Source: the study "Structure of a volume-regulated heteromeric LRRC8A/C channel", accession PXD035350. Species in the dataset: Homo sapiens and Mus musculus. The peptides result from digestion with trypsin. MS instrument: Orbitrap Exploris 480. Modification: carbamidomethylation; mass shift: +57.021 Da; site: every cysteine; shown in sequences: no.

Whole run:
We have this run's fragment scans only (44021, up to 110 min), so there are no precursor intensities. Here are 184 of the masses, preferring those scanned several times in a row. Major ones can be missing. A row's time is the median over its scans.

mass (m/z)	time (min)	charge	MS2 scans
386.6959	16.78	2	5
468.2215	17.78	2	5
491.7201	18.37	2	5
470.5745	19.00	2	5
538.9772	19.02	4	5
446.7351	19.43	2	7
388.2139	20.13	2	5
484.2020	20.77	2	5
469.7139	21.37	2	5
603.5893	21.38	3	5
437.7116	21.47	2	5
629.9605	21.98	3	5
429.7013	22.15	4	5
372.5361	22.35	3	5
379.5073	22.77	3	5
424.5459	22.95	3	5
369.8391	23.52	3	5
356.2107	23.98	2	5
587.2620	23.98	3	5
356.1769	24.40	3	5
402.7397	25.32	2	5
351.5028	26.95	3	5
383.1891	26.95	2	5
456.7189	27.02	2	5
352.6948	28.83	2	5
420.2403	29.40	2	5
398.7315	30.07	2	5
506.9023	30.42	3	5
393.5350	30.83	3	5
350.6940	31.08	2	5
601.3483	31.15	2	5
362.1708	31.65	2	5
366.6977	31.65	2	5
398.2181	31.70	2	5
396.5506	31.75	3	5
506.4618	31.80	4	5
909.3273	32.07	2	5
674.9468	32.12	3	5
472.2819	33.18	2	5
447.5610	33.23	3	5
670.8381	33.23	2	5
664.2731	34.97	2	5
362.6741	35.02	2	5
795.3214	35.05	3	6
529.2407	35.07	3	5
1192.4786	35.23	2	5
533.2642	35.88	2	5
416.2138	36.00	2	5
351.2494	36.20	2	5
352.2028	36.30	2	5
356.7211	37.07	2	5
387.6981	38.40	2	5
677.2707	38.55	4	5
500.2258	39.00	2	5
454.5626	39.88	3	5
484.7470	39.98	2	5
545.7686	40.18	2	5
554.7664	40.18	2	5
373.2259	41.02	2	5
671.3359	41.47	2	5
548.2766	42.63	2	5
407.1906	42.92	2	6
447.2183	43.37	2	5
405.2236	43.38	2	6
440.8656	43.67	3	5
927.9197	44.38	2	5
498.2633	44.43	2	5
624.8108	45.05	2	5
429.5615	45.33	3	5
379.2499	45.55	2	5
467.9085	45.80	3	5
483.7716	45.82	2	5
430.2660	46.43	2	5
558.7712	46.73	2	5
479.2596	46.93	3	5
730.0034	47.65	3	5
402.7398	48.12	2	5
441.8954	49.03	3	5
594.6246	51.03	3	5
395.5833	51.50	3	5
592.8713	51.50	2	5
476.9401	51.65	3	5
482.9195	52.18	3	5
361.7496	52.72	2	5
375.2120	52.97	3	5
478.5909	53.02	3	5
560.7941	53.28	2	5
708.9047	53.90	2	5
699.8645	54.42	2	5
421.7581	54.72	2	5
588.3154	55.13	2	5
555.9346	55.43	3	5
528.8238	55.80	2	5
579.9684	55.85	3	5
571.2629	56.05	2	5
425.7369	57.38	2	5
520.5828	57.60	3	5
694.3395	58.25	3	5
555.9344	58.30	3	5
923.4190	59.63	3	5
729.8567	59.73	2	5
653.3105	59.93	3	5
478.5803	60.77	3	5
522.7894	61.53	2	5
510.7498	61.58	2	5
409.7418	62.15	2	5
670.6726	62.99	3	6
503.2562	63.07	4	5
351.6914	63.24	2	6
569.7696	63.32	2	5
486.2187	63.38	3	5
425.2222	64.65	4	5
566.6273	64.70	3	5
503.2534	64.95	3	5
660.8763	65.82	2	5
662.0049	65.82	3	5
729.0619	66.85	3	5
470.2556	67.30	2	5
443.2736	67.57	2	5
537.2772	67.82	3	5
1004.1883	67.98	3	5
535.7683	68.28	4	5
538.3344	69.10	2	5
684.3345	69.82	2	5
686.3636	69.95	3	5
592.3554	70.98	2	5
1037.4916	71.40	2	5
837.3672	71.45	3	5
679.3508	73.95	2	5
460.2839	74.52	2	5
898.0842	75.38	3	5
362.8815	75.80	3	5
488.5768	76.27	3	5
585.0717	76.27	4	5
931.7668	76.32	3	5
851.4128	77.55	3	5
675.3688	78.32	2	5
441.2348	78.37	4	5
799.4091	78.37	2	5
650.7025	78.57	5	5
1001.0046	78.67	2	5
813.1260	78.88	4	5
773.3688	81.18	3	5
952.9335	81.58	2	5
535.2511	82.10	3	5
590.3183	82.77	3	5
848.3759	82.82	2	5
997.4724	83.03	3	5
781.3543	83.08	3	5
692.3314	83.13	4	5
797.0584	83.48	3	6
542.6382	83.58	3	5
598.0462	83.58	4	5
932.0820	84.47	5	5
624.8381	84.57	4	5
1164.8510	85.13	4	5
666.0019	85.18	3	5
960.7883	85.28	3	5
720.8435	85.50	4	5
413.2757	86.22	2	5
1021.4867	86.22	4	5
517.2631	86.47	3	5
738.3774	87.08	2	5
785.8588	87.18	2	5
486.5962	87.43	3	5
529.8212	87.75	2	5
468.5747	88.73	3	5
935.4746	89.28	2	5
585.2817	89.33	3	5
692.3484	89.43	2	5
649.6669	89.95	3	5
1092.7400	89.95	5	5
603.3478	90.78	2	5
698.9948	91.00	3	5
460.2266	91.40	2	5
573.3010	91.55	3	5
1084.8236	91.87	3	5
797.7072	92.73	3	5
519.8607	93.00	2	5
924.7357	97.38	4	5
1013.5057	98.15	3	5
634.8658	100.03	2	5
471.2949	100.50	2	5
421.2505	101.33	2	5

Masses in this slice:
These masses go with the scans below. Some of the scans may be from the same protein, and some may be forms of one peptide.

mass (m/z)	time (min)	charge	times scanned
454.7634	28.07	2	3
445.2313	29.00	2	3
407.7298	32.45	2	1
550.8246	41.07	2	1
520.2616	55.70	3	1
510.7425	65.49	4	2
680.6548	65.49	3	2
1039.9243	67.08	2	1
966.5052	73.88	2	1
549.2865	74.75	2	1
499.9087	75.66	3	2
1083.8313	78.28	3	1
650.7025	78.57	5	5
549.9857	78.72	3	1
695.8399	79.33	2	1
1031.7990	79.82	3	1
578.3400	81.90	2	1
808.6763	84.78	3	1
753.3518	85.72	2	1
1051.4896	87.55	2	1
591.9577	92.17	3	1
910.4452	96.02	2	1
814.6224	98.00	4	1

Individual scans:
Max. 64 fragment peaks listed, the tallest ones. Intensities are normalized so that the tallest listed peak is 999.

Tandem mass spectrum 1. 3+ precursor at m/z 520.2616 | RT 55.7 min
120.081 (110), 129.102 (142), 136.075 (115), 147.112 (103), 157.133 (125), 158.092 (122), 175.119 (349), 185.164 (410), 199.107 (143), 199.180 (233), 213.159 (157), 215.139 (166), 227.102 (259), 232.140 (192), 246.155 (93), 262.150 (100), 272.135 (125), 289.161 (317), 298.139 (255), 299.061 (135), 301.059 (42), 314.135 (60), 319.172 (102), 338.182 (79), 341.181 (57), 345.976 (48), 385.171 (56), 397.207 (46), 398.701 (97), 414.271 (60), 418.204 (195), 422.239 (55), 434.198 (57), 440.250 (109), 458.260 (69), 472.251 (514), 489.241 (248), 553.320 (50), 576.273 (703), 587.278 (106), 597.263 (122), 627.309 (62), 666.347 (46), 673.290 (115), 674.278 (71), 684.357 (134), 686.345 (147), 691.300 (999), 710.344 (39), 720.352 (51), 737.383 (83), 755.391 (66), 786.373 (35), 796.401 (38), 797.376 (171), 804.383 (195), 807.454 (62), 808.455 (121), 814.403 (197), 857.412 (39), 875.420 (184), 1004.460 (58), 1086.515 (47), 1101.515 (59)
Matched peaks:
158.092 → y1-NH3
175.119 → y1
185.164 → a2
199.107 → internal PE-CO
213.159 → b2
227.102 → internal PE
272.135 → y2-NH3
289.161 → y2
298.139 → internal PEA
314.135 → internal SPE
385.171 → internal SPEA
418.204 → y3
440.250 → b5-H2O
458.260 → b5
489.241 → y4
576.273 → y5
666.347 → b7-H2O
673.290 → y6-H2O
674.278 → y6-NH3
684.357 → b7
691.300 → y6
737.383 → b8-H2O
755.391 → b8
786.373 → y7-H2O
804.383 → y7
857.412 → y8-H2O
875.420 → y8
1004.460 → y9
1101.515 → y10
Likeliest peptide: VLGTSPEAIDSAENR
Match probability: 99%
From: Multifunctional protein CAD (CAD, P27708)

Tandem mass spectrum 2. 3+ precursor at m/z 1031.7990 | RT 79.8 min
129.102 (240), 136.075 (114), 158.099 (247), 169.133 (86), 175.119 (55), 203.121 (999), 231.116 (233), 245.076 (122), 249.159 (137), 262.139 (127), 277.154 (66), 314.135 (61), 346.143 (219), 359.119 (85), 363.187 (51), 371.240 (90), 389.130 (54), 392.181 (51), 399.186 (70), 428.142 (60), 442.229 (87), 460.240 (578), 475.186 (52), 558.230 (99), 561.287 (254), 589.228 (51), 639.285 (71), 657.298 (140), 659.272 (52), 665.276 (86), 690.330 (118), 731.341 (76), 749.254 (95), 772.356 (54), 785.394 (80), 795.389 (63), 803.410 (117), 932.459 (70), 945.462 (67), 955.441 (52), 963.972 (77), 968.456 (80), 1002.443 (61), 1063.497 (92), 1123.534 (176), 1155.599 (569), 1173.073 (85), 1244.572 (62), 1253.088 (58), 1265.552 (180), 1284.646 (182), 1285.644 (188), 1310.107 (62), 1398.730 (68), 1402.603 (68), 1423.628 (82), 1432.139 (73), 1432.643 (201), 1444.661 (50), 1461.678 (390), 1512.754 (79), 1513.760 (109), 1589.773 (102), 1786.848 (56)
Matched peaks:
129.102 → y1-H2O
203.121 → a2
231.116 → b2
245.076 → internal DE
262.139 → y2
314.135 → internal PTD
346.143 → b3
359.119 → internal DEN
363.187 → y3
399.186 → internal PVSD
442.229 → y4-H2O
460.240 → y4
475.186 → b4
561.287 → y5
589.228 → b5
659.272 → internal PVSDME
690.330 → y6
731.341 → y13^2+
749.254 → b6
795.389 → y14^2+
803.410 → y7
932.459 → y8
963.972 → y17^2+
1063.497 → y9
1123.534 → y20^2+
1173.073 → y21^2+
1244.572 → y22-NH3^2+
1253.088 → y22^2+
1265.552 → y11
1310.107 → y23^2+
1423.628 → y25-NH3^2+
1432.139 → y25^2+
1432.643 → y25^2+ iso1
1444.661 → y13-NH3
1461.678 → y13
1589.773 → y14
Likeliest peptide: MVDENCVGFDHTVKPVSDMELETPTDK
Match probability: 99%
From: Multifunctional protein CAD (CAD, P27708)

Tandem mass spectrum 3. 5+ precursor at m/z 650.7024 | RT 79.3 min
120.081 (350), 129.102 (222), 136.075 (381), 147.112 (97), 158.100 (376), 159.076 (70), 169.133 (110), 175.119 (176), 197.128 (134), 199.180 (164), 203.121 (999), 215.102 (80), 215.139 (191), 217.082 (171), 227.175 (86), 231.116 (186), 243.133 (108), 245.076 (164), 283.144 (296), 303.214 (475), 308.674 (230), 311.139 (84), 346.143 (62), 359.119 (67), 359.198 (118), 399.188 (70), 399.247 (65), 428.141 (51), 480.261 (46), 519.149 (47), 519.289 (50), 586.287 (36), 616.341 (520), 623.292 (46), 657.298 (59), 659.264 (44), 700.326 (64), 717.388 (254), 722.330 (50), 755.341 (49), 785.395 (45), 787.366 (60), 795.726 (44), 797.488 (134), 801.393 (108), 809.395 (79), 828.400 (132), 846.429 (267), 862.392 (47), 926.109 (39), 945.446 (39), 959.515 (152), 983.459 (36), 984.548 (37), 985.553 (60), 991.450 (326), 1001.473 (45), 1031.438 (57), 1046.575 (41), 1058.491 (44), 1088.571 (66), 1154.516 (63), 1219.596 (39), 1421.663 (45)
Relative to scan 2, the neutral mass is about 156.10 Da heavier. The peaks in common include scan 2's b2 and b3. Moved by the same mass: scan 2's y3 to 519.289 (y4 here), y4 to 616.341 (y5 here), y5 to 717.388 (y6 here), y6 to 846.429 (y7 here), y7 to 959.515 (y8 here).
Matched peaks:
120.081 → imm. F
169.133 → internal PV-CO
175.119 → y1
197.128 → internal PV
203.121 → a2
215.102 → internal VD
215.139 → internal EL-CO
217.082 → internal TD
231.116 → b2
243.133 → internal EL
245.076 → internal DE
303.214 → y2
308.674 → y5^2+
346.143 → b3
359.119 → internal DEN
359.198 → y6^2+
399.188 → internal PVSD
480.261 → y8^2+
519.149 → internal DENC
519.289 → y4
616.341 → y5
717.388 → y6
801.393 → y21^3+
809.395 → y14^2+
846.429 → y7
959.515 → y8
1219.596 → y10
1421.663 → y12
Likeliest peptide: MVDENCVGFDHTVKPVSDMELETPTDKR
Match probability: 99%
From: Multifunctional protein CAD (CAD, P27708)

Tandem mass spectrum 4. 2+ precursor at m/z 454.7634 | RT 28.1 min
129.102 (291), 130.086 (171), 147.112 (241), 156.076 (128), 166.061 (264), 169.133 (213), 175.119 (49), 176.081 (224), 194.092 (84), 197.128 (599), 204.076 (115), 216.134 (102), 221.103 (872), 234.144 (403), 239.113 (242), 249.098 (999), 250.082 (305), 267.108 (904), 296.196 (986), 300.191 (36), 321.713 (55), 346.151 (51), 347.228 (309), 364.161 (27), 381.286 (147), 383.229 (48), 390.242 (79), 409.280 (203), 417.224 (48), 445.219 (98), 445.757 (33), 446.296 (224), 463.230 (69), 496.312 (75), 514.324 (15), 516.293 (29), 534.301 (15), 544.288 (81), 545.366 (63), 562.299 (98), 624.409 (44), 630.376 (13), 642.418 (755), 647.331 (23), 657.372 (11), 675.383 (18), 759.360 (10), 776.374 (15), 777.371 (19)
Matched peaks:
129.102 → y1-H2O
130.086 → y1-NH3
147.112 → y1
169.133 → internal PV-CO
197.128 → internal PV
216.134 → y2-H2O
234.144 → y2
239.113 → a2
249.098 → b2-H2O
267.108 → b2
296.196 → internal PVV
300.191 → internal VIS
321.713 → y6^2+
346.151 → b3-H2O
347.228 → y3
364.161 → b3
390.242 → y7^2+
409.280 → internal PVVI
445.219 → b4-H2O
445.757 → p-H2O^2+
446.296 → y4
463.230 → b4
496.312 → internal PVVIS
534.301 → a5
544.288 → b5-H2O
545.366 → y5
562.299 → b5
624.409 → y6-H2O
642.418 → y6
657.372 → b6-H2O
675.383 → b6
Likeliest peptide: EHPVVISK
Match probability: 99%
From: Multifunctional protein CAD (CAD, P27708)

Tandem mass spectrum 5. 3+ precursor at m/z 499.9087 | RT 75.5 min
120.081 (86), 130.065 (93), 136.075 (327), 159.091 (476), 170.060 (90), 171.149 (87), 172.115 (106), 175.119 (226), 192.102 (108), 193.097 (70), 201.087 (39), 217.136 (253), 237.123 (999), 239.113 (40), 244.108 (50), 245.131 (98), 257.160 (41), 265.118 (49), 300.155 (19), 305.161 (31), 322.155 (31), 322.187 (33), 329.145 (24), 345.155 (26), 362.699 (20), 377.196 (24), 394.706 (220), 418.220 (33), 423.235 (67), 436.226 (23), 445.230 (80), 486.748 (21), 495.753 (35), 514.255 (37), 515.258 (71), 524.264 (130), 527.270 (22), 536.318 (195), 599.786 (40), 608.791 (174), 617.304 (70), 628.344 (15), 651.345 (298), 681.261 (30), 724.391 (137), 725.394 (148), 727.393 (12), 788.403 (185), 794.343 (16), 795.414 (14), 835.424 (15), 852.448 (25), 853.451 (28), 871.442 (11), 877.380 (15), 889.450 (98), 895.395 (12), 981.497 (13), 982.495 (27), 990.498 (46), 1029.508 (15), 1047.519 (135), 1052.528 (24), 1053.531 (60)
Matched peaks:
120.081 → imm. F
136.075 → imm. Y
159.091 → imm. W
175.119 → y1
237.123 → a2
239.113 → internal TH
244.108 → internal WG
265.118 → b2
305.161 → y2-NH3
322.187 → y2
345.155 → internal WGT
394.706 → y6^2+
423.235 → y3
436.226 → y7-H2O^2+
445.230 → y7^2+
486.748 → y8-H2O^2+
495.753 → y8^2+
515.258 → y9-H2O^2+
524.264 → y9^2+
536.318 → y4
608.791 → y10-NH3^2+
617.304 → y10^2+
651.345 → y5
788.403 → y6
871.442 → y7-H2O
889.450 → y7
990.498 → y8
1029.508 → y9-H2O
1047.519 → y9
Likeliest peptide: TYWGTTHDLTFR
Match probability: 99%
From: Multifunctional protein CAD (CAD, P27708)

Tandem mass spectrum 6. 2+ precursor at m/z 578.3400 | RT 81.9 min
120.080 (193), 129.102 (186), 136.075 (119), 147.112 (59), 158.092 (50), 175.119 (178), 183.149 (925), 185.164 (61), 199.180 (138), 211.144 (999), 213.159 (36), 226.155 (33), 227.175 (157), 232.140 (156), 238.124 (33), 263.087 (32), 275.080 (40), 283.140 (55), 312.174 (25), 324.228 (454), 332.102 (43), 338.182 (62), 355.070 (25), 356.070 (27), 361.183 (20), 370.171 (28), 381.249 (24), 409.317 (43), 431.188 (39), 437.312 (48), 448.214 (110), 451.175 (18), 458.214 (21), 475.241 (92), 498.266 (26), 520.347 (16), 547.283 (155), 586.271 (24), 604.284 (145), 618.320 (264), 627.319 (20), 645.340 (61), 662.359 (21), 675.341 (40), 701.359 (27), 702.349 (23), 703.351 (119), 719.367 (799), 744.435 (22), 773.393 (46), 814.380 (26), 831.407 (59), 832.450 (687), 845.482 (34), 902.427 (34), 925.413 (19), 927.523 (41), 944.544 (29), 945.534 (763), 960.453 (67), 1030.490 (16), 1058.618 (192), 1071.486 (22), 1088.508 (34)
Matched peaks:
158.092 → y1-NH3
175.119 → y1
183.149 → a2
199.180 → internal LL-CO
211.144 → b2
227.175 → internal LL
232.140 → y2
324.228 → b3
361.183 → y3
409.317 → a4
431.188 → y4-NH3
437.312 → b4
448.214 → y4
520.347 → b5-H2O
547.283 → y5
618.320 → y6
701.359 → y7-H2O
719.367 → y7
832.450 → y8
927.523 → y9-H2O
945.534 → y9
1058.618 → y10
Likeliest peptide: PLLLTAVSEGR
Match probability: 99%
From: Multifunctional protein CAD (CAD, P27708)

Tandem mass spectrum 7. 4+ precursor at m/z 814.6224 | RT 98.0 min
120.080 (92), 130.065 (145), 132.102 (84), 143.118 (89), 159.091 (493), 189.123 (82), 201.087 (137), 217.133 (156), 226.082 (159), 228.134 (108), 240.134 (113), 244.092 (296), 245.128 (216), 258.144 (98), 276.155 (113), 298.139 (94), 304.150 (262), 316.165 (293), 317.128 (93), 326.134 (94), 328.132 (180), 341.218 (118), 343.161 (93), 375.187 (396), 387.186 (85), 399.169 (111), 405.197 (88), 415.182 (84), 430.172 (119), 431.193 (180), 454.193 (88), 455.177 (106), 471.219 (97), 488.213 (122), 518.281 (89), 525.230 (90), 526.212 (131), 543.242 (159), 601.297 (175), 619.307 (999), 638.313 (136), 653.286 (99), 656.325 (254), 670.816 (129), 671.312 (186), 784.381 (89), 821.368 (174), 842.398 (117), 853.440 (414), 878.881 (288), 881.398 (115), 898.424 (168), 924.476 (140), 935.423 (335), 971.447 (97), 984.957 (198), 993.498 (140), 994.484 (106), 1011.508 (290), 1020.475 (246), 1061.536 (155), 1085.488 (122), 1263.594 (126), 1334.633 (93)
Matched peaks:
120.080 → imm. F
159.091 → imm. W
201.087 → internal EA
226.082 → b2-H2O
244.092 → b2
258.144 → y2-H2O
276.155 → y2
317.128 → internal NMA
326.134 → b3-NH3
343.161 → b3
387.186 → y3-H2O
405.197 → y3
415.182 → internal DVEA
430.172 → internal WEN
454.193 → b4-H2O
455.177 → b4-NH3
488.213 → internal VIDC
518.281 → y4
525.230 → b5-H2O
526.212 → b5-NH3
543.242 → b5
638.313 → b6-H2O
656.325 → b6
821.368 → y14^2+
842.398 → b7
853.440 → y7
878.881 → y15^2+
924.476 → y8
935.423 → y16^2+
971.447 → b8
984.957 → y17^2+
1020.475 → y18^2+
1061.536 → y9
1085.488 → b9
1263.594 → y11
1334.633 → y12
Likeliest peptide: QDVEALWENMAVIDCFASDHAPHTLEEK
Match probability: 99%
From: Multifunctional protein CAD (CAD, P27708)

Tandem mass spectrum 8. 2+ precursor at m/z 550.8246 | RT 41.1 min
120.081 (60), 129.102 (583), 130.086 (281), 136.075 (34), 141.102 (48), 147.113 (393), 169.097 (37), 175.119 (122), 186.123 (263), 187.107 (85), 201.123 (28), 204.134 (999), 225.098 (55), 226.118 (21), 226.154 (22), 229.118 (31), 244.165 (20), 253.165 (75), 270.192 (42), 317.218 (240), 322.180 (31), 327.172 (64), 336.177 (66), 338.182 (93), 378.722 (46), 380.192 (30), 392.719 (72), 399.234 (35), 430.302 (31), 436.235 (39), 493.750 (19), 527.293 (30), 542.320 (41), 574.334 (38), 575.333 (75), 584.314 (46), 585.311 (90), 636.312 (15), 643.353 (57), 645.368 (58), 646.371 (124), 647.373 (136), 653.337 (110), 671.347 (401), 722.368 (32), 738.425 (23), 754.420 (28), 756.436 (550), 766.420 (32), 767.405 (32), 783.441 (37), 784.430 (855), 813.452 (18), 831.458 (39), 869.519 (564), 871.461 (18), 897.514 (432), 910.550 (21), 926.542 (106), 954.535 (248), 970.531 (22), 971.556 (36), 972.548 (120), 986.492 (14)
Matched peaks:
129.102 → y1-H2O
130.086 → y1-NH3
147.113 → y1
186.123 → y2-H2O
187.107 → y2-NH3
201.123 → internal SL
204.134 → y2
253.165 → b2-NH3
270.192 → b2
317.218 → y3
327.172 → b6-H2O^2+
336.177 → b6^2+
392.719 → b7^2+
399.234 → b3
430.302 → y4
527.293 → b4
584.314 → b5
643.353 → a6
653.337 → b6-H2O
671.347 → b6
756.436 → a7
766.420 → b7-H2O
767.405 → b7-NH3
784.430 → b7
813.452 → y8-H2O
831.458 → y8
869.519 → a8
897.514 → b8
926.542 → a9
954.535 → b9
970.531 → y9-NH3
Likeliest peptide: LREQGSLLGK
Match probability: 99%
From: Multifunctional protein CAD (CAD, P27708)

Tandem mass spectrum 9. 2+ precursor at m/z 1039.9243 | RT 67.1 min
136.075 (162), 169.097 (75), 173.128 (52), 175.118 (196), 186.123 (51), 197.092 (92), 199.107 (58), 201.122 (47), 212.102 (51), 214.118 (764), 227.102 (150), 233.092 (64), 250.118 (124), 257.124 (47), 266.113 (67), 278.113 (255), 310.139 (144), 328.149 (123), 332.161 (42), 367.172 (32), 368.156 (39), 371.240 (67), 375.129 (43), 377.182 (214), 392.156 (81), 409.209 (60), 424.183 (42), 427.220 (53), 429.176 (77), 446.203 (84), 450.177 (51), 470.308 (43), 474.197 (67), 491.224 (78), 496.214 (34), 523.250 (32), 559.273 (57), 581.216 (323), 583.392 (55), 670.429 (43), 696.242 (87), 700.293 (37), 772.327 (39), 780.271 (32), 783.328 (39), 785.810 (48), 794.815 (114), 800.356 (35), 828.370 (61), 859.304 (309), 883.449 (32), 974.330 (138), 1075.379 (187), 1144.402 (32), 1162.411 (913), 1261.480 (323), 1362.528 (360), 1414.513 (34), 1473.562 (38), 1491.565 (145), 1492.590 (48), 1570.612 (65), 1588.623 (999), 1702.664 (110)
Matched peaks:
136.075 → imm. Y
173.128 → internal TV-CO
175.118 → y1
186.123 → a2
197.092 → b2-NH3
199.107 → internal PE-CO
201.122 → internal TV
212.102 → internal NP
214.118 → b2
227.102 → internal PE
250.118 → internal NY-CO
278.113 → internal NY
310.139 → internal PET-H2O
328.149 → internal PET
377.182 → b3
392.156 → internal NYN
427.220 → internal PETV
450.177 → y3
474.197 → b4-NH3
491.224 → b4
581.216 → y4
696.242 → y5
700.293 → b6-NH3
785.810 → y13-H2O^2+
794.815 → y13^2+
800.356 → b7-H2O
859.304 → y6
974.330 → y7
1075.379 → y8
1144.402 → y9-H2O
1162.411 → y9
1261.480 → y10
1362.528 → y11
1473.562 → y12-H2O
1491.565 → y12
1570.612 → y13-H2O
1588.623 → y13
1702.664 → y14
Likeliest peptide: VNYNPETVSTDYDMCDR
Match probability: 99%
From: Multifunctional protein CAD (CAD, P27708)

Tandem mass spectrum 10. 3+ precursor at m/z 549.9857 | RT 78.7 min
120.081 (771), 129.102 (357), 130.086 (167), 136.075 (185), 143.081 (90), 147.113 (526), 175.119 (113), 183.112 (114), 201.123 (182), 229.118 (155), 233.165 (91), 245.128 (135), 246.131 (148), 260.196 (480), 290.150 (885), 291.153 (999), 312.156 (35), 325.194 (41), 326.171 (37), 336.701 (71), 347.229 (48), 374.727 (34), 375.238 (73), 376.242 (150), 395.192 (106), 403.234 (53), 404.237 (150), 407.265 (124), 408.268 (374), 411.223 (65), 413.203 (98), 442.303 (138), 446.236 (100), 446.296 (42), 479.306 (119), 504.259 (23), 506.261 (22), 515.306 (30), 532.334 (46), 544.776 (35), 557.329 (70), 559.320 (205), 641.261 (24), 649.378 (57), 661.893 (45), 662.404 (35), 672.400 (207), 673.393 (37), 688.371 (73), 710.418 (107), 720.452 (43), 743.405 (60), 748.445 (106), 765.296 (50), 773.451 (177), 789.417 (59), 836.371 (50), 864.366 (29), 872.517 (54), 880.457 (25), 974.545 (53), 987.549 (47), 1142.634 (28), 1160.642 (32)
Matched peaks:
129.102 → y1-H2O
130.086 → y1-NH3
147.113 → y1
201.123 → a2
229.118 → b2
260.196 → y2
326.171 → b3
336.701 → y6^2+
347.229 → y3
407.265 → internal PLVP
413.203 → internal PEVS
446.296 → y4
557.329 → y5-H2O
649.378 → internal PNARPL
661.893 → y12^2+
710.418 → y13^2+
Likeliest peptide: LDPNARPLVPEVSIK
Match probability: 99%
From: Multifunctional protein CAD (CAD, P27708)

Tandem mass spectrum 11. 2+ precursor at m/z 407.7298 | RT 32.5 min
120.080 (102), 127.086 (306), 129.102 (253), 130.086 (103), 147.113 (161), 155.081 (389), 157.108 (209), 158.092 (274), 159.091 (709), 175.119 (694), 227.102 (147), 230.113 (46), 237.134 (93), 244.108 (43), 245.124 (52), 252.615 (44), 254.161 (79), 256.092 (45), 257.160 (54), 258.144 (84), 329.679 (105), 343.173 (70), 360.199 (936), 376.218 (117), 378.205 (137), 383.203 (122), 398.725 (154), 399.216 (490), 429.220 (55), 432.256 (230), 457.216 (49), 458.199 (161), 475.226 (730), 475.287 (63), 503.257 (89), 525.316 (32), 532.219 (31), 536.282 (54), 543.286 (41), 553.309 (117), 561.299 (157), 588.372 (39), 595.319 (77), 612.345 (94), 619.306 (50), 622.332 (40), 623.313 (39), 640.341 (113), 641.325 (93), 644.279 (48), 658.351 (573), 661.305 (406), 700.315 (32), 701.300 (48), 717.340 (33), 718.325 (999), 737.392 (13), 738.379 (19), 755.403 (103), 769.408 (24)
Matched peaks:
157.108 → y1-H2O
158.092 → y1-NH3
175.119 → y1
237.134 → b2-NH3
245.124 → y2-NH3
254.161 → b2
258.144 → internal LGS
329.679 → y6^2+
383.203 → b3
398.725 → p-H2O^2+
399.216 → p-NH3^2+
432.256 → y4
525.316 → a5
536.282 → b5-NH3
543.286 → y5-H2O
553.309 → b5
561.299 → y5
612.345 → a6
622.332 → b6-H2O
623.313 → b6-NH3
640.341 → b6
641.325 → y6-NH3
658.351 → y6
Likeliest peptide: RPELGSR
Match probability: 98%
From: Multifunctional protein CAD (CAD, P27708)

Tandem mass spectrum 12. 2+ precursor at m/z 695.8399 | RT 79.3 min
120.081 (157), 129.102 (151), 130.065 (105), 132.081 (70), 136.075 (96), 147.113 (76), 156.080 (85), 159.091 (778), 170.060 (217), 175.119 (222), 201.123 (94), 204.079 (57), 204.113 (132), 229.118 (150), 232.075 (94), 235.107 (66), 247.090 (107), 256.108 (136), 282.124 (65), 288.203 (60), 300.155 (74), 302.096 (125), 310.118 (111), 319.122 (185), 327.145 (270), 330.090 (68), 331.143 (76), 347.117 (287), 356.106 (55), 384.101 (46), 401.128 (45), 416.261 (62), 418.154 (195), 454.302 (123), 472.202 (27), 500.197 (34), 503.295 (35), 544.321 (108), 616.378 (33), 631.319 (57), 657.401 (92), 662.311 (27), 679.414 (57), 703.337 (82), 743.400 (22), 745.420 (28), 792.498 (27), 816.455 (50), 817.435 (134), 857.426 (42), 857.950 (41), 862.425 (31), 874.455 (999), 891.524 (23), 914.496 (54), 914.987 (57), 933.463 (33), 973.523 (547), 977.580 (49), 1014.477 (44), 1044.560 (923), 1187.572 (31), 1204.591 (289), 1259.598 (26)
Matched peaks:
159.091 → imm. W
175.119 → y1
204.079 → internal CA-CO
232.075 → internal CA
288.203 → y2
319.122 → a2
331.143 → internal CAV
347.117 → b2
416.261 → y3
418.154 → b3
544.321 → y4
657.401 → y5
817.435 → y6
857.426 → y7-NH3
874.455 → y7
973.523 → y8
1044.560 → y9
1187.572 → y10-NH3
1204.591 → y10
Likeliest peptide: WCAVGCIQQLR
Match probability: 99%
From: Multifunctional protein CAD (CAD, P27708)

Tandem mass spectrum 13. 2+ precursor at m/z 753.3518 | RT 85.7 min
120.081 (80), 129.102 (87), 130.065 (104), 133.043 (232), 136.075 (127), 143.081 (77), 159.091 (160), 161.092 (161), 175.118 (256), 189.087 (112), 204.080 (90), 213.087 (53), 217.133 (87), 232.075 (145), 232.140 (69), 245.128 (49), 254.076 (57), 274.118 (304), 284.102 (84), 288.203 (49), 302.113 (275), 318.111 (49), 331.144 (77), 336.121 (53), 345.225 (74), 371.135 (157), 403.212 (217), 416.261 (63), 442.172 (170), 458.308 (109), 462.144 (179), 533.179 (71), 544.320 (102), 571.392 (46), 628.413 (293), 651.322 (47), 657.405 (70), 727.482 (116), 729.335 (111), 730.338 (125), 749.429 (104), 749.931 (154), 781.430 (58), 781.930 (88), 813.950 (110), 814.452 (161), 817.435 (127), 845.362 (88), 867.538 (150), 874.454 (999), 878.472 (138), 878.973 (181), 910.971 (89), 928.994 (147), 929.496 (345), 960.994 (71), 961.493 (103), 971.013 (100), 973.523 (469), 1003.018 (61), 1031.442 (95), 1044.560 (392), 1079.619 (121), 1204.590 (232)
Against scan 12, the neutral mass is about 115.02 Da heavier. The peaks in common include that scan's y3, y4, y5, y6, y7, y8, y9 and y10. Moved by the same mass: scan 12's b2 to 462.144 (b3 here), b3 to 533.179 (b4 here).
Matched peaks:
133.043 → imm. C(cam)
159.091 → imm. W
175.118 → y1
204.080 → internal CA-CO
232.075 → internal CA
274.118 → a2
284.102 → b2-H2O
288.203 → y2
302.113 → b2
331.144 → internal CAV
416.261 → y3
462.144 → b3
533.179 → b4
544.320 → y4
657.405 → y5
817.435 → y6
874.454 → y7
973.523 → y8
1044.560 → y9
1204.590 → y10
Likeliest peptide: DWCAVGCIQQLR
Match probability: 99%
From: Multifunctional protein CAD (CAD, P27708)

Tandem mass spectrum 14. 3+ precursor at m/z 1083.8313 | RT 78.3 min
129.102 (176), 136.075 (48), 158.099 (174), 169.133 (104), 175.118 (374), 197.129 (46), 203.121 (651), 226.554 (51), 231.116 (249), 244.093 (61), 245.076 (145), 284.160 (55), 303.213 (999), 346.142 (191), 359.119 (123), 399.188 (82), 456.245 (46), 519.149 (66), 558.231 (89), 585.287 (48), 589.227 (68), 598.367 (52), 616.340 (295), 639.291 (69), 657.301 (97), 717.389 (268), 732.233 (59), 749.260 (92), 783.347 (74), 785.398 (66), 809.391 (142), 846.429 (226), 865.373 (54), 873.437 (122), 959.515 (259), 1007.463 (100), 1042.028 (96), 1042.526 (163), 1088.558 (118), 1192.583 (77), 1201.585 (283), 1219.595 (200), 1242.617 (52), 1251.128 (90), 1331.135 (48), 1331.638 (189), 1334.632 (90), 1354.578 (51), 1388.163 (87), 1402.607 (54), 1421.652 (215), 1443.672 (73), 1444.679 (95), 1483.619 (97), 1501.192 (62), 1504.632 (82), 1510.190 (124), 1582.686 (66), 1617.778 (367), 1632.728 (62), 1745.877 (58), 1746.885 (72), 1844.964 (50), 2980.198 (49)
Same neutral mass as scan 3, in a different charge state. The peaks in common include that scan's y2, y5, y6, y7, y8, y10, y12 and y14^2+.
Matched peaks:
169.133 → internal PV-CO
175.118 → y1
197.129 → internal PV
203.121 → a2
231.116 → b2
244.093 → internal EN
245.076 → internal DE
284.160 → internal PVS
303.213 → y2
346.142 → b3
359.119 → internal DEN
399.188 → internal PVSD
519.149 → internal DENC
589.227 → b5
616.340 → y5
717.389 → y6
732.233 → b6-NH3
749.260 → b6
809.391 → y14^2+
846.429 → y7
873.437 → y15^2+
959.515 → y8
1042.028 → y18^2+
1042.526 → y18^2+ iso1
1088.558 → y9
1192.583 → y21-H2O^2+
1201.585 → y21^2+
1219.595 → y10
1242.617 → y22-NH3^2+
1251.128 → y22^2+
1331.135 → y23^2+
1334.632 → y11
1388.163 → y24^2+
1421.652 → y12
1443.672 → y25-H2O^2+
1501.192 → y26-H2O^2+
1504.632 → b13
1510.190 → y26^2+
1617.778 → y14
1632.728 → b14
1745.877 → y15
1746.885 → y15 iso1
Likeliest peptide: MVDENCVGFDHTVKPVSDMELETPTDKR
Match probability: 99%
From: Multifunctional protein CAD (CAD, P27708)

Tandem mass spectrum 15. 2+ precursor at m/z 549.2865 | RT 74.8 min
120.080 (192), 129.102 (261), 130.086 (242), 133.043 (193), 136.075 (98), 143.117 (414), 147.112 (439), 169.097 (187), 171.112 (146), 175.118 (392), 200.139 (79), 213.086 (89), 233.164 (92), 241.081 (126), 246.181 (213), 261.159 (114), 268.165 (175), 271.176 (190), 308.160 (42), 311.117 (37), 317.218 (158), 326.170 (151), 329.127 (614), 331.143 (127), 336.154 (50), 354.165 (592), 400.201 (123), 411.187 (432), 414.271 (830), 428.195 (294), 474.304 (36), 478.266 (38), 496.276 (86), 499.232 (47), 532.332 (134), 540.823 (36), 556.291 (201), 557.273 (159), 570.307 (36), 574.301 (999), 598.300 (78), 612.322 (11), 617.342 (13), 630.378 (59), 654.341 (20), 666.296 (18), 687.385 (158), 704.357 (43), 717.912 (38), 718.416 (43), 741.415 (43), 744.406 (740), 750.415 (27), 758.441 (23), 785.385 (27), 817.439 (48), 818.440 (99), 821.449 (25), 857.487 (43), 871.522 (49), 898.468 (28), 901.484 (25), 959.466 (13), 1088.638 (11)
Matched peaks:
129.102 → y1-H2O
130.086 → y1-NH3
133.043 → imm. C(cam)
143.117 → internal LG-CO
147.112 → y1
169.097 → internal PA
171.112 → internal LG
213.086 → a2
241.081 → b2
246.181 → y2
268.165 → internal PAV
317.218 → y3
326.170 → a3
329.127 → internal CPA
331.143 → internal GIC
336.154 → b3-H2O
354.165 → b3
411.187 → b4
414.271 → y4
428.195 → internal GICP
557.273 → y5-NH3
574.301 → y5
666.296 → b6-H2O
687.385 → y6
744.406 → y7
857.487 → y8
Likeliest peptide: [-17.0265]-QELGICPAVK
Match probability: 99%
From: Multifunctional protein CAD (CAD, P27708)

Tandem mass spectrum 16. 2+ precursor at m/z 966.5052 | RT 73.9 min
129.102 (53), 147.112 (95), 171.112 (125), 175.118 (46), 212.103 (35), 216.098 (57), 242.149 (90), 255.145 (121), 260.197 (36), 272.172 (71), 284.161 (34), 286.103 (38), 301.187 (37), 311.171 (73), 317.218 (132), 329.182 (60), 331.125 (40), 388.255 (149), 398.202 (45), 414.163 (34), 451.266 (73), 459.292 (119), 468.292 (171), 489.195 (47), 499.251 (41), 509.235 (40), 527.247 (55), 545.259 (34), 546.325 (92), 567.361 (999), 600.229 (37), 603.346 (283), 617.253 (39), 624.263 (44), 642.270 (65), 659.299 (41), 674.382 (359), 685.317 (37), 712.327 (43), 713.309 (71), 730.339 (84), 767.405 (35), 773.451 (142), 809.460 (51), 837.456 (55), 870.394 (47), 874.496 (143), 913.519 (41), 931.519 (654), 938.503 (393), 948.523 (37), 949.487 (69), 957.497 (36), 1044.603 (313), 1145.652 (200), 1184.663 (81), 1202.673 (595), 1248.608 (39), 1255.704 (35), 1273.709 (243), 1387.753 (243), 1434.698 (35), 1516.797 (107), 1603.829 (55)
Matched peaks:
129.102 → y1-H2O
147.112 → y1
171.112 → b2
216.098 → internal GAS
242.149 → b3
260.197 → y2
301.187 → a4
311.171 → b4-H2O
317.218 → y3
329.182 → b4
331.125 → internal SEN
388.255 → y4
398.202 → b5-H2O
459.292 → y5
527.247 → b6-H2O
545.259 → b6
546.325 → y6
603.346 → y7
642.270 → b7-NH3
659.299 → b7
674.382 → y8
712.327 → b8-H2O
713.309 → b8-NH3
730.339 → b8
773.451 → y9
870.394 → b10-H2O
874.496 → y10
931.519 → y11
957.497 → p-H2O^2+
1044.603 → y12
1145.652 → y13
1184.663 → y14-H2O
1202.673 → y14
1255.704 → y15-H2O
1273.709 → y15
1387.753 → y16
1516.797 → y17
1603.829 → y18
Likeliest peptide: LGASSENAGTLGTVAGSAAGLK
Match probability: 99%
From: Multifunctional protein CAD (CAD, P27708)

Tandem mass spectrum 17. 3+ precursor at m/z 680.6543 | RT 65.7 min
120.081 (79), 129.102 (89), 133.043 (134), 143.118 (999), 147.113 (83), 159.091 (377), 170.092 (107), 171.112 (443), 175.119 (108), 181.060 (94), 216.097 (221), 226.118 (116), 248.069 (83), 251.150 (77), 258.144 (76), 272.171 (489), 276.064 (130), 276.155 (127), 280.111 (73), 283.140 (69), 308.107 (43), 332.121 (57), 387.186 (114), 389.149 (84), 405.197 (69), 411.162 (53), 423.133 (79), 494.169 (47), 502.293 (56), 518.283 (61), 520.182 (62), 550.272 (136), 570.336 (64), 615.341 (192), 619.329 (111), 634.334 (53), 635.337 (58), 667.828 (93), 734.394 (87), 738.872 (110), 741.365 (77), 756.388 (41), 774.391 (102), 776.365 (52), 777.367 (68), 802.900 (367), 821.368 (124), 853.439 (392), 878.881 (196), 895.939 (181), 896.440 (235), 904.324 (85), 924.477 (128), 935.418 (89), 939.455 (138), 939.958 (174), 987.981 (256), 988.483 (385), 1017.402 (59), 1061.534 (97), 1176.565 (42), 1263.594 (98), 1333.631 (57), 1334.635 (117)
Relative to scan 7, this peptide measures about 1215.52 Da lighter. Shared peaks include that scan's y7, y8, y9, y11, y12, y14^2+, y15^2+ and y16^2+.
Matched peaks:
120.081 → imm. F
129.102 → y1-H2O
133.043 → imm. C(cam)
143.118 → a2
147.113 → y1
171.112 → b2
248.069 → internal DC-CO
258.144 → y2-H2O
276.064 → internal DC
276.155 → y2
280.111 → internal CF-CO
308.107 → internal CF
387.186 → y3-H2O
389.149 → internal IDC
405.197 → y3
411.162 → internal ASDH
423.133 → internal DCF
494.169 → internal DCFA
518.283 → y4
619.329 → y5
756.388 → y6
821.368 → y14^2+
853.439 → y7
878.881 → y15^2+
924.477 → y8
935.418 → y16^2+
1061.534 → y9
1176.565 → y10
1263.594 → y11
1334.635 → y12
Likeliest peptide: AVIDCFASDHAPHTLEEK
Match probability: 99%
From: Multifunctional protein CAD (CAD, P27708)

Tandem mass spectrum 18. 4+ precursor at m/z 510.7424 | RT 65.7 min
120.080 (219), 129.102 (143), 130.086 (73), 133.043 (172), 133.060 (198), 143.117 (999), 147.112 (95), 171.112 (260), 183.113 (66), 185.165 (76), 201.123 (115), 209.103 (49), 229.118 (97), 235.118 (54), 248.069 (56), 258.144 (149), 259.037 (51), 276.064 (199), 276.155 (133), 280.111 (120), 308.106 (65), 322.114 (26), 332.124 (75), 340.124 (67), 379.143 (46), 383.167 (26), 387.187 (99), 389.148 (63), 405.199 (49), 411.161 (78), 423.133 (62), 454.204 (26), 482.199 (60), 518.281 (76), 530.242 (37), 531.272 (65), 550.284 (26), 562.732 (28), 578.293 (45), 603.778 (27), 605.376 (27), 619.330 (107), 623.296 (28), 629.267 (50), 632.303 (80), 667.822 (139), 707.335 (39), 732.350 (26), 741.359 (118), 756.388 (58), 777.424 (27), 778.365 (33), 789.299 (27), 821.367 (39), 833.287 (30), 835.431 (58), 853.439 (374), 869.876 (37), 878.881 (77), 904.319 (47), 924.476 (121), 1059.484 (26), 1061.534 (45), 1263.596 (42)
Same neutral mass as scan 17, in a different charge state and at about the same time. The peaks in common include that scan's y5, y6, y7, y8, y9, y11, y14^2+ and y15^2+.
Matched peaks:
120.080 → imm. F
129.102 → y1-H2O
130.086 → y1-NH3
133.043 → imm. C(cam)
143.117 → a2
147.112 → y1
171.112 → b2
201.123 → internal ID-CO
209.103 → internal HA
229.118 → internal ID
235.118 → internal PH
248.069 → internal DC-CO
258.144 → y2-H2O
276.064 → internal DC
276.155 → y2
280.111 → internal CF-CO
308.106 → internal CF
322.114 → internal SDH-H2O
340.124 → internal SDH
379.143 → internal CFA
387.187 → y3-H2O
389.148 → internal IDC
405.199 → y3
411.161 → internal ASDH
423.133 → internal DCF
518.281 → y4
531.272 → y9^2+
578.293 → internal PHTLE
619.330 → y5
623.296 → y11-H2O^2+
632.303 → y11^2+
667.822 → y12^2+
707.335 → internal PHTLEE
732.350 → y13-H2O^2+
741.359 → y13^2+
756.388 → y6
821.367 → y14^2+
835.431 → y7-H2O
853.439 → y7
869.876 → y15-H2O^2+
878.881 → y15^2+
924.476 → y8
1061.534 → y9
1263.596 → y11
Likeliest peptide: AVIDCFASDHAPHTLEEK
Match probability: 99%
From: Multifunctional protein CAD (CAD, P27708)

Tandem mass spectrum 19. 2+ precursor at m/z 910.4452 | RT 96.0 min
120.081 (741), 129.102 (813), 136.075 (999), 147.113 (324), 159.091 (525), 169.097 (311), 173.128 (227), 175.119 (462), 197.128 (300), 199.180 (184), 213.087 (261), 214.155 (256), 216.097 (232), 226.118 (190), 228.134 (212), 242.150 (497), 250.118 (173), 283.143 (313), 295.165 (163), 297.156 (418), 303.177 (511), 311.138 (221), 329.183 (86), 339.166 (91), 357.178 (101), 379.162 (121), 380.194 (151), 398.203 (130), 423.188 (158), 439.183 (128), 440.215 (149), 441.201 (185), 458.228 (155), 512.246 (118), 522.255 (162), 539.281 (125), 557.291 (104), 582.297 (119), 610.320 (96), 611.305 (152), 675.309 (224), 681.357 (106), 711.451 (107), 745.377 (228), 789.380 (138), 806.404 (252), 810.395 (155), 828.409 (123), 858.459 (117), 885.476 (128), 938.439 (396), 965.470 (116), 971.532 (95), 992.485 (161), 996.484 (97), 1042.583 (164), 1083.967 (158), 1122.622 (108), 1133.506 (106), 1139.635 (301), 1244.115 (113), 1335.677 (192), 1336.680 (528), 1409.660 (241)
Matched peaks:
136.075 → imm. Y
159.091 → imm. W
214.155 → a2
242.150 → b2
295.165 → y2
297.156 → internal PAQ
329.183 → a3
339.166 → b3-H2O
357.178 → b3
379.162 → internal TNY
398.203 → internal PAQT
440.215 → b4-H2O
441.201 → b4-NH3
458.228 → b4
512.246 → internal PAQTN
539.281 → b5-H2O
557.291 → b5
610.320 → b6-H2O
611.305 → b6-NH3
675.309 → internal PAQTNY
681.357 → b7-H2O
789.380 → y7-NH3
806.404 → y7
810.395 → b8-H2O
828.409 → b8
992.485 → y8
996.484 → b9-H2O
Likeliest peptide: QIDTVAAEWPAQTNYL
Match probability: 90%
From: Multifunctional protein CAD (CAD, P27708)

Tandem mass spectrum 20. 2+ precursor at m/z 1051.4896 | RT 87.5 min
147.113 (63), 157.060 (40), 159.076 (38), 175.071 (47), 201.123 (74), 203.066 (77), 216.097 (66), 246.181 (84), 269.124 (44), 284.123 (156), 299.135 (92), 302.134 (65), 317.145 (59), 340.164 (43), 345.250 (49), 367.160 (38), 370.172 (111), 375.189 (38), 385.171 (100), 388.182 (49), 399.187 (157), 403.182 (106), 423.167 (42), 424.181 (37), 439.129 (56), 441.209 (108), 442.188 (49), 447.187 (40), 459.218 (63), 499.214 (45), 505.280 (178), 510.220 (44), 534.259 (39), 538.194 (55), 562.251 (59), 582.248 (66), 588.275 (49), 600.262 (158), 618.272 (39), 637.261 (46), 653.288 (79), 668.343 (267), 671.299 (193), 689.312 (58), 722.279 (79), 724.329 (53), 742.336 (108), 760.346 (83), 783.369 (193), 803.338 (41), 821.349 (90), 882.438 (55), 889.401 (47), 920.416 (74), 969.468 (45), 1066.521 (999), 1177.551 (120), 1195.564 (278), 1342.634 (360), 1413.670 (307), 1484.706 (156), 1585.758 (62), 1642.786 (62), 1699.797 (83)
Matched peaks:
147.113 → y1
159.076 → internal TG
175.071 → a2
201.123 → internal VT
203.066 → b2
216.097 → internal TGG
246.181 → y2
284.123 → b3-H2O
302.134 → b3
317.145 → internal TGGT
345.250 → y3
375.189 → a4
385.171 → b4-H2O
399.187 → internal PSVD
403.182 → b4
423.167 → internal YCV
439.129 → internal DYC
442.188 → b5-H2O
499.214 → b6-H2O
505.280 → y4
538.194 → internal VDYC
562.251 → internal PSVDY
600.262 → b7-H2O
618.272 → b7
668.343 → y5
671.299 → b8-H2O
689.312 → b8
722.279 → internal PSVDYC
742.336 → b9-H2O
760.346 → b9
783.369 → y6
882.438 → y7
889.401 → b10-H2O
969.468 → y8
1066.521 → y9
1177.551 → y10-H2O
1195.564 → y10
1342.634 → y11
1413.670 → y12
1484.706 → y13
1585.758 → y14
1642.786 → y15
1699.797 → y16
Likeliest peptide: N[+0.9840]SVTGGTAAFEPSVDYCVVK
Match probability: 99%
From: Multifunctional protein CAD (CAD, P27708)

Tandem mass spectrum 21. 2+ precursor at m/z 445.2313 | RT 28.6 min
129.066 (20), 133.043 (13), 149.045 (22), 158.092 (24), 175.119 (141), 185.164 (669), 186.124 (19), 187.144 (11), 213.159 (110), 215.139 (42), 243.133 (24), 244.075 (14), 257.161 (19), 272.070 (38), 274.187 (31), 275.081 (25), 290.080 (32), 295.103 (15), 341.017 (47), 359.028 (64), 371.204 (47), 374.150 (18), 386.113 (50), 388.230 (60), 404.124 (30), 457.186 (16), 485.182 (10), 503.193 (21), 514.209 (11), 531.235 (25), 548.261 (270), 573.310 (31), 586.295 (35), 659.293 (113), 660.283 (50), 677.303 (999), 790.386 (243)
Matched peaks:
133.043 → imm. C(cam)
158.092 → y1-NH3
175.119 → y1
185.164 → a2
213.159 → b2
215.139 → internal IE-CO
243.133 → internal IE
257.161 → y2-NH3
272.070 → internal EC-H2O
274.187 → y2
275.081 → internal CN
290.080 → internal EC
371.204 → y3-NH3
374.150 → internal CNV
386.113 → internal ECN-H2O
388.230 → y3
404.124 → internal ECN
503.193 → internal ECNV
531.235 → y4-NH3
548.261 → y4
659.293 → y5-H2O
677.303 → y5
790.386 → y6
Likeliest peptide: VIECNVR
Match probability: 99%
From: Multifunctional protein CAD (CAD, P27708)

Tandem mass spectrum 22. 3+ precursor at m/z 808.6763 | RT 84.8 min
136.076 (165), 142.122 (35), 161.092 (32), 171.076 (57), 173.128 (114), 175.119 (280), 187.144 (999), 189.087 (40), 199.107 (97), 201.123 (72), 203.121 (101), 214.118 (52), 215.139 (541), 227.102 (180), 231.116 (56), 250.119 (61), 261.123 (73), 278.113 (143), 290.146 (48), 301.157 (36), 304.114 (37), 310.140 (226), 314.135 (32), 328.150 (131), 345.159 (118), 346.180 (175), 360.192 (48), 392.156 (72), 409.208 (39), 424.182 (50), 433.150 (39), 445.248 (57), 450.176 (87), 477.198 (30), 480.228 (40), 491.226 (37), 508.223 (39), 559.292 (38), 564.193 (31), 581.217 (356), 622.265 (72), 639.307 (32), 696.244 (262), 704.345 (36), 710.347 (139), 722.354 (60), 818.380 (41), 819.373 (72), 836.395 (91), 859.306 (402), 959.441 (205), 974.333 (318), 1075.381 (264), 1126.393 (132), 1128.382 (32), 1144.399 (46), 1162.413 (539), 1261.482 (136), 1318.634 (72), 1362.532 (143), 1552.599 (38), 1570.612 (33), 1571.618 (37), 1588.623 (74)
Against scan 9, the neutral mass is about 345.17 Da heavier. The peaks in common include scan 9's y5, y6, y7, y8, y9, y10, y11 and y13. Shifted by that mass: that scan's b2 to 559.292 (b5 here), b3 to 722.354 (b6 here), b4 to 836.395 (b7 here).
Matched peaks:
136.076 → imm. Y
161.092 → internal ST-CO
171.076 → internal ST-H2O
173.128 → internal TV-CO
175.119 → y1
187.144 → a2
189.087 → internal ST
199.107 → internal PE-CO
201.123 → internal TV
203.121 → internal MV-CO
214.118 → internal VN
215.139 → b2
227.102 → internal PE
231.116 → internal MV
250.119 → internal NY-CO
278.113 → internal NY
290.146 → y2
304.114 → internal STD
310.140 → internal PET-H2O
328.150 → internal PET
345.159 → internal MVN
346.180 → b3
392.156 → internal NYN
433.150 → y3-NH3
445.248 → b4
450.176 → y3
491.226 → internal VNYN
508.223 → internal MVNY
559.292 → b5
564.193 → y4-NH3
581.217 → y4
696.244 → y5
704.345 → b6-H2O
722.354 → b6
818.380 → b7-H2O
819.373 → b7-NH3
836.395 → b7
859.306 → y6
974.333 → y7
1075.381 → y8
1144.399 → y9-H2O
1162.413 → y9
1261.482 → y10
1362.532 → y11
1570.612 → y13-H2O
1571.618 → y13-H2O iso1
1588.623 → y13
Likeliest peptide: TIMVNYNPETVSTDYDMCDR
Match probability: 99%
From: Multifunctional protein CAD (CAD, P27708)

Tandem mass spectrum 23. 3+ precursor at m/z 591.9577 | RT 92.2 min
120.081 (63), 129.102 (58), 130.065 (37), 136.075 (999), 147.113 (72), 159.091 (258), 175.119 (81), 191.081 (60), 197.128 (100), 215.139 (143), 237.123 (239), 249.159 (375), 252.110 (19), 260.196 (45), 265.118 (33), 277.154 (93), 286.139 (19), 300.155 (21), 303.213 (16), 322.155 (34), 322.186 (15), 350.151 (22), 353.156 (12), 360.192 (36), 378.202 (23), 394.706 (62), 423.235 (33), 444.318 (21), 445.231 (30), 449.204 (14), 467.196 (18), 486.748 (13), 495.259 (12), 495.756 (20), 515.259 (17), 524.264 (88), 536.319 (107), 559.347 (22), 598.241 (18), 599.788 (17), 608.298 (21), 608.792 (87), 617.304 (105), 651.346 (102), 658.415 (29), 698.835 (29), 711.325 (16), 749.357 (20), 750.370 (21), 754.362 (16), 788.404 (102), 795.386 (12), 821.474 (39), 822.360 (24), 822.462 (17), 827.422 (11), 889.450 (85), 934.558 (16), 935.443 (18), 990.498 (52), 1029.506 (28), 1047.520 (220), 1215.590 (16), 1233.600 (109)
Compared with scan 5, this peptide measures about 276.15 Da heavier. The peaks in common include that scan's y6^2+, y7, y7^2+, y8, y8^2+, y9, y9^2+ and y10^2+.
Matched peaks:
120.081 → imm. F
136.075 → imm. Y
159.091 → imm. W
175.119 → y1
197.128 → internal LT-H2O
215.139 → internal LT
237.123 → internal TY-CO
249.159 → a2
265.118 → internal TY
277.154 → b2
322.155 → internal YW-CO
322.186 → y2
350.151 → internal YW
360.192 → b3-H2O
378.202 → b3
394.706 → y6^2+
423.235 → y3
445.231 → y7^2+
486.748 → y8-H2O^2+
495.756 → y8^2+
515.259 → y9-H2O^2+
524.264 → y9^2+
536.319 → y4
608.298 → y10-H2O^2+
608.792 → y10-NH3^2+
617.304 → y10^2+
651.346 → y5
698.835 → y11^2+
749.357 → y12^2+
788.404 → y6
889.450 → y7
990.498 → y8
1029.506 → y9-H2O
1047.520 → y9
1215.590 → y10-H2O
1233.600 → y10
Likeliest peptide: YLTYWGTTHDLTFR
Match probability: 99%
From: Multifunctional protein CAD (CAD, P27708)

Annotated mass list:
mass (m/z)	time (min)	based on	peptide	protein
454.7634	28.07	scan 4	EHPVVISK	CAD
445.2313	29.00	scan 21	VIECNVR	CAD
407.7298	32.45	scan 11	RPELGSR	CAD
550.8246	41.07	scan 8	LREQGSLLGK	CAD
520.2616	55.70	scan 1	VLGTSPEAIDSAENR	CAD
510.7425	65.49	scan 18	AVIDCFASDHAPHTLEEK	CAD
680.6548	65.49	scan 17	AVIDCFASDHAPHTLEEK	CAD
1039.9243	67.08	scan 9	VNYNPETVSTDYDMCDR	CAD
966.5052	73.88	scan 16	LGASSENAGTLGTVAGSAAGLK	CAD
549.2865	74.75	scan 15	[-17.0265]-QELGICPAVK	CAD
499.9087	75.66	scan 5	TYWGTTHDLTFR	CAD
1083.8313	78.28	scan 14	MVDENCVGFDHTVKPVSDMELETPTDKR	CAD
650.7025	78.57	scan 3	MVDENCVGFDHTVKPVSDMELETPTDKR	CAD
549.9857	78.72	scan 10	LDPNARPLVPEVSIK	CAD
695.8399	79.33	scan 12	WCAVGCIQQLR	CAD
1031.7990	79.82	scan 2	MVDENCVGFDHTVKPVSDMELETPTDK	CAD
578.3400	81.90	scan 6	PLLLTAVSEGR	CAD
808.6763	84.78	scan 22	TIMVNYNPETVSTDYDMCDR	CAD
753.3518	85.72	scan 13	DWCAVGCIQQLR	CAD
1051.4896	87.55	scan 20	N[+0.9840]SVTGGTAAFEPSVDYCVVK	CAD
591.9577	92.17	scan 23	YLTYWGTTHDLTFR	CAD
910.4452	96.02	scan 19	QIDTVAAEWPAQTNYL	CAD
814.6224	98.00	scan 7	QDVEALWENMAVIDCFASDHAPHTLEEK	CAD

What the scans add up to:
- Scans 1, 2, 3, 4, 5, 6, 7, 8, 9, 10, 11, 12, 13, 14, 15, 16, 17, 18, 19, 20, 21, 22 and 23: 21 peptides of Multifunctional protein CAD (CAD, P27708). These scans cover residues 128-137, 151-165, 720-739, 782-809, 892-931, 952-963, 969-988, 1034-1048, 1120-1127, 1212-1218, 1535-1556, 1661-1695 and 1712-1722 of its 2225 residues.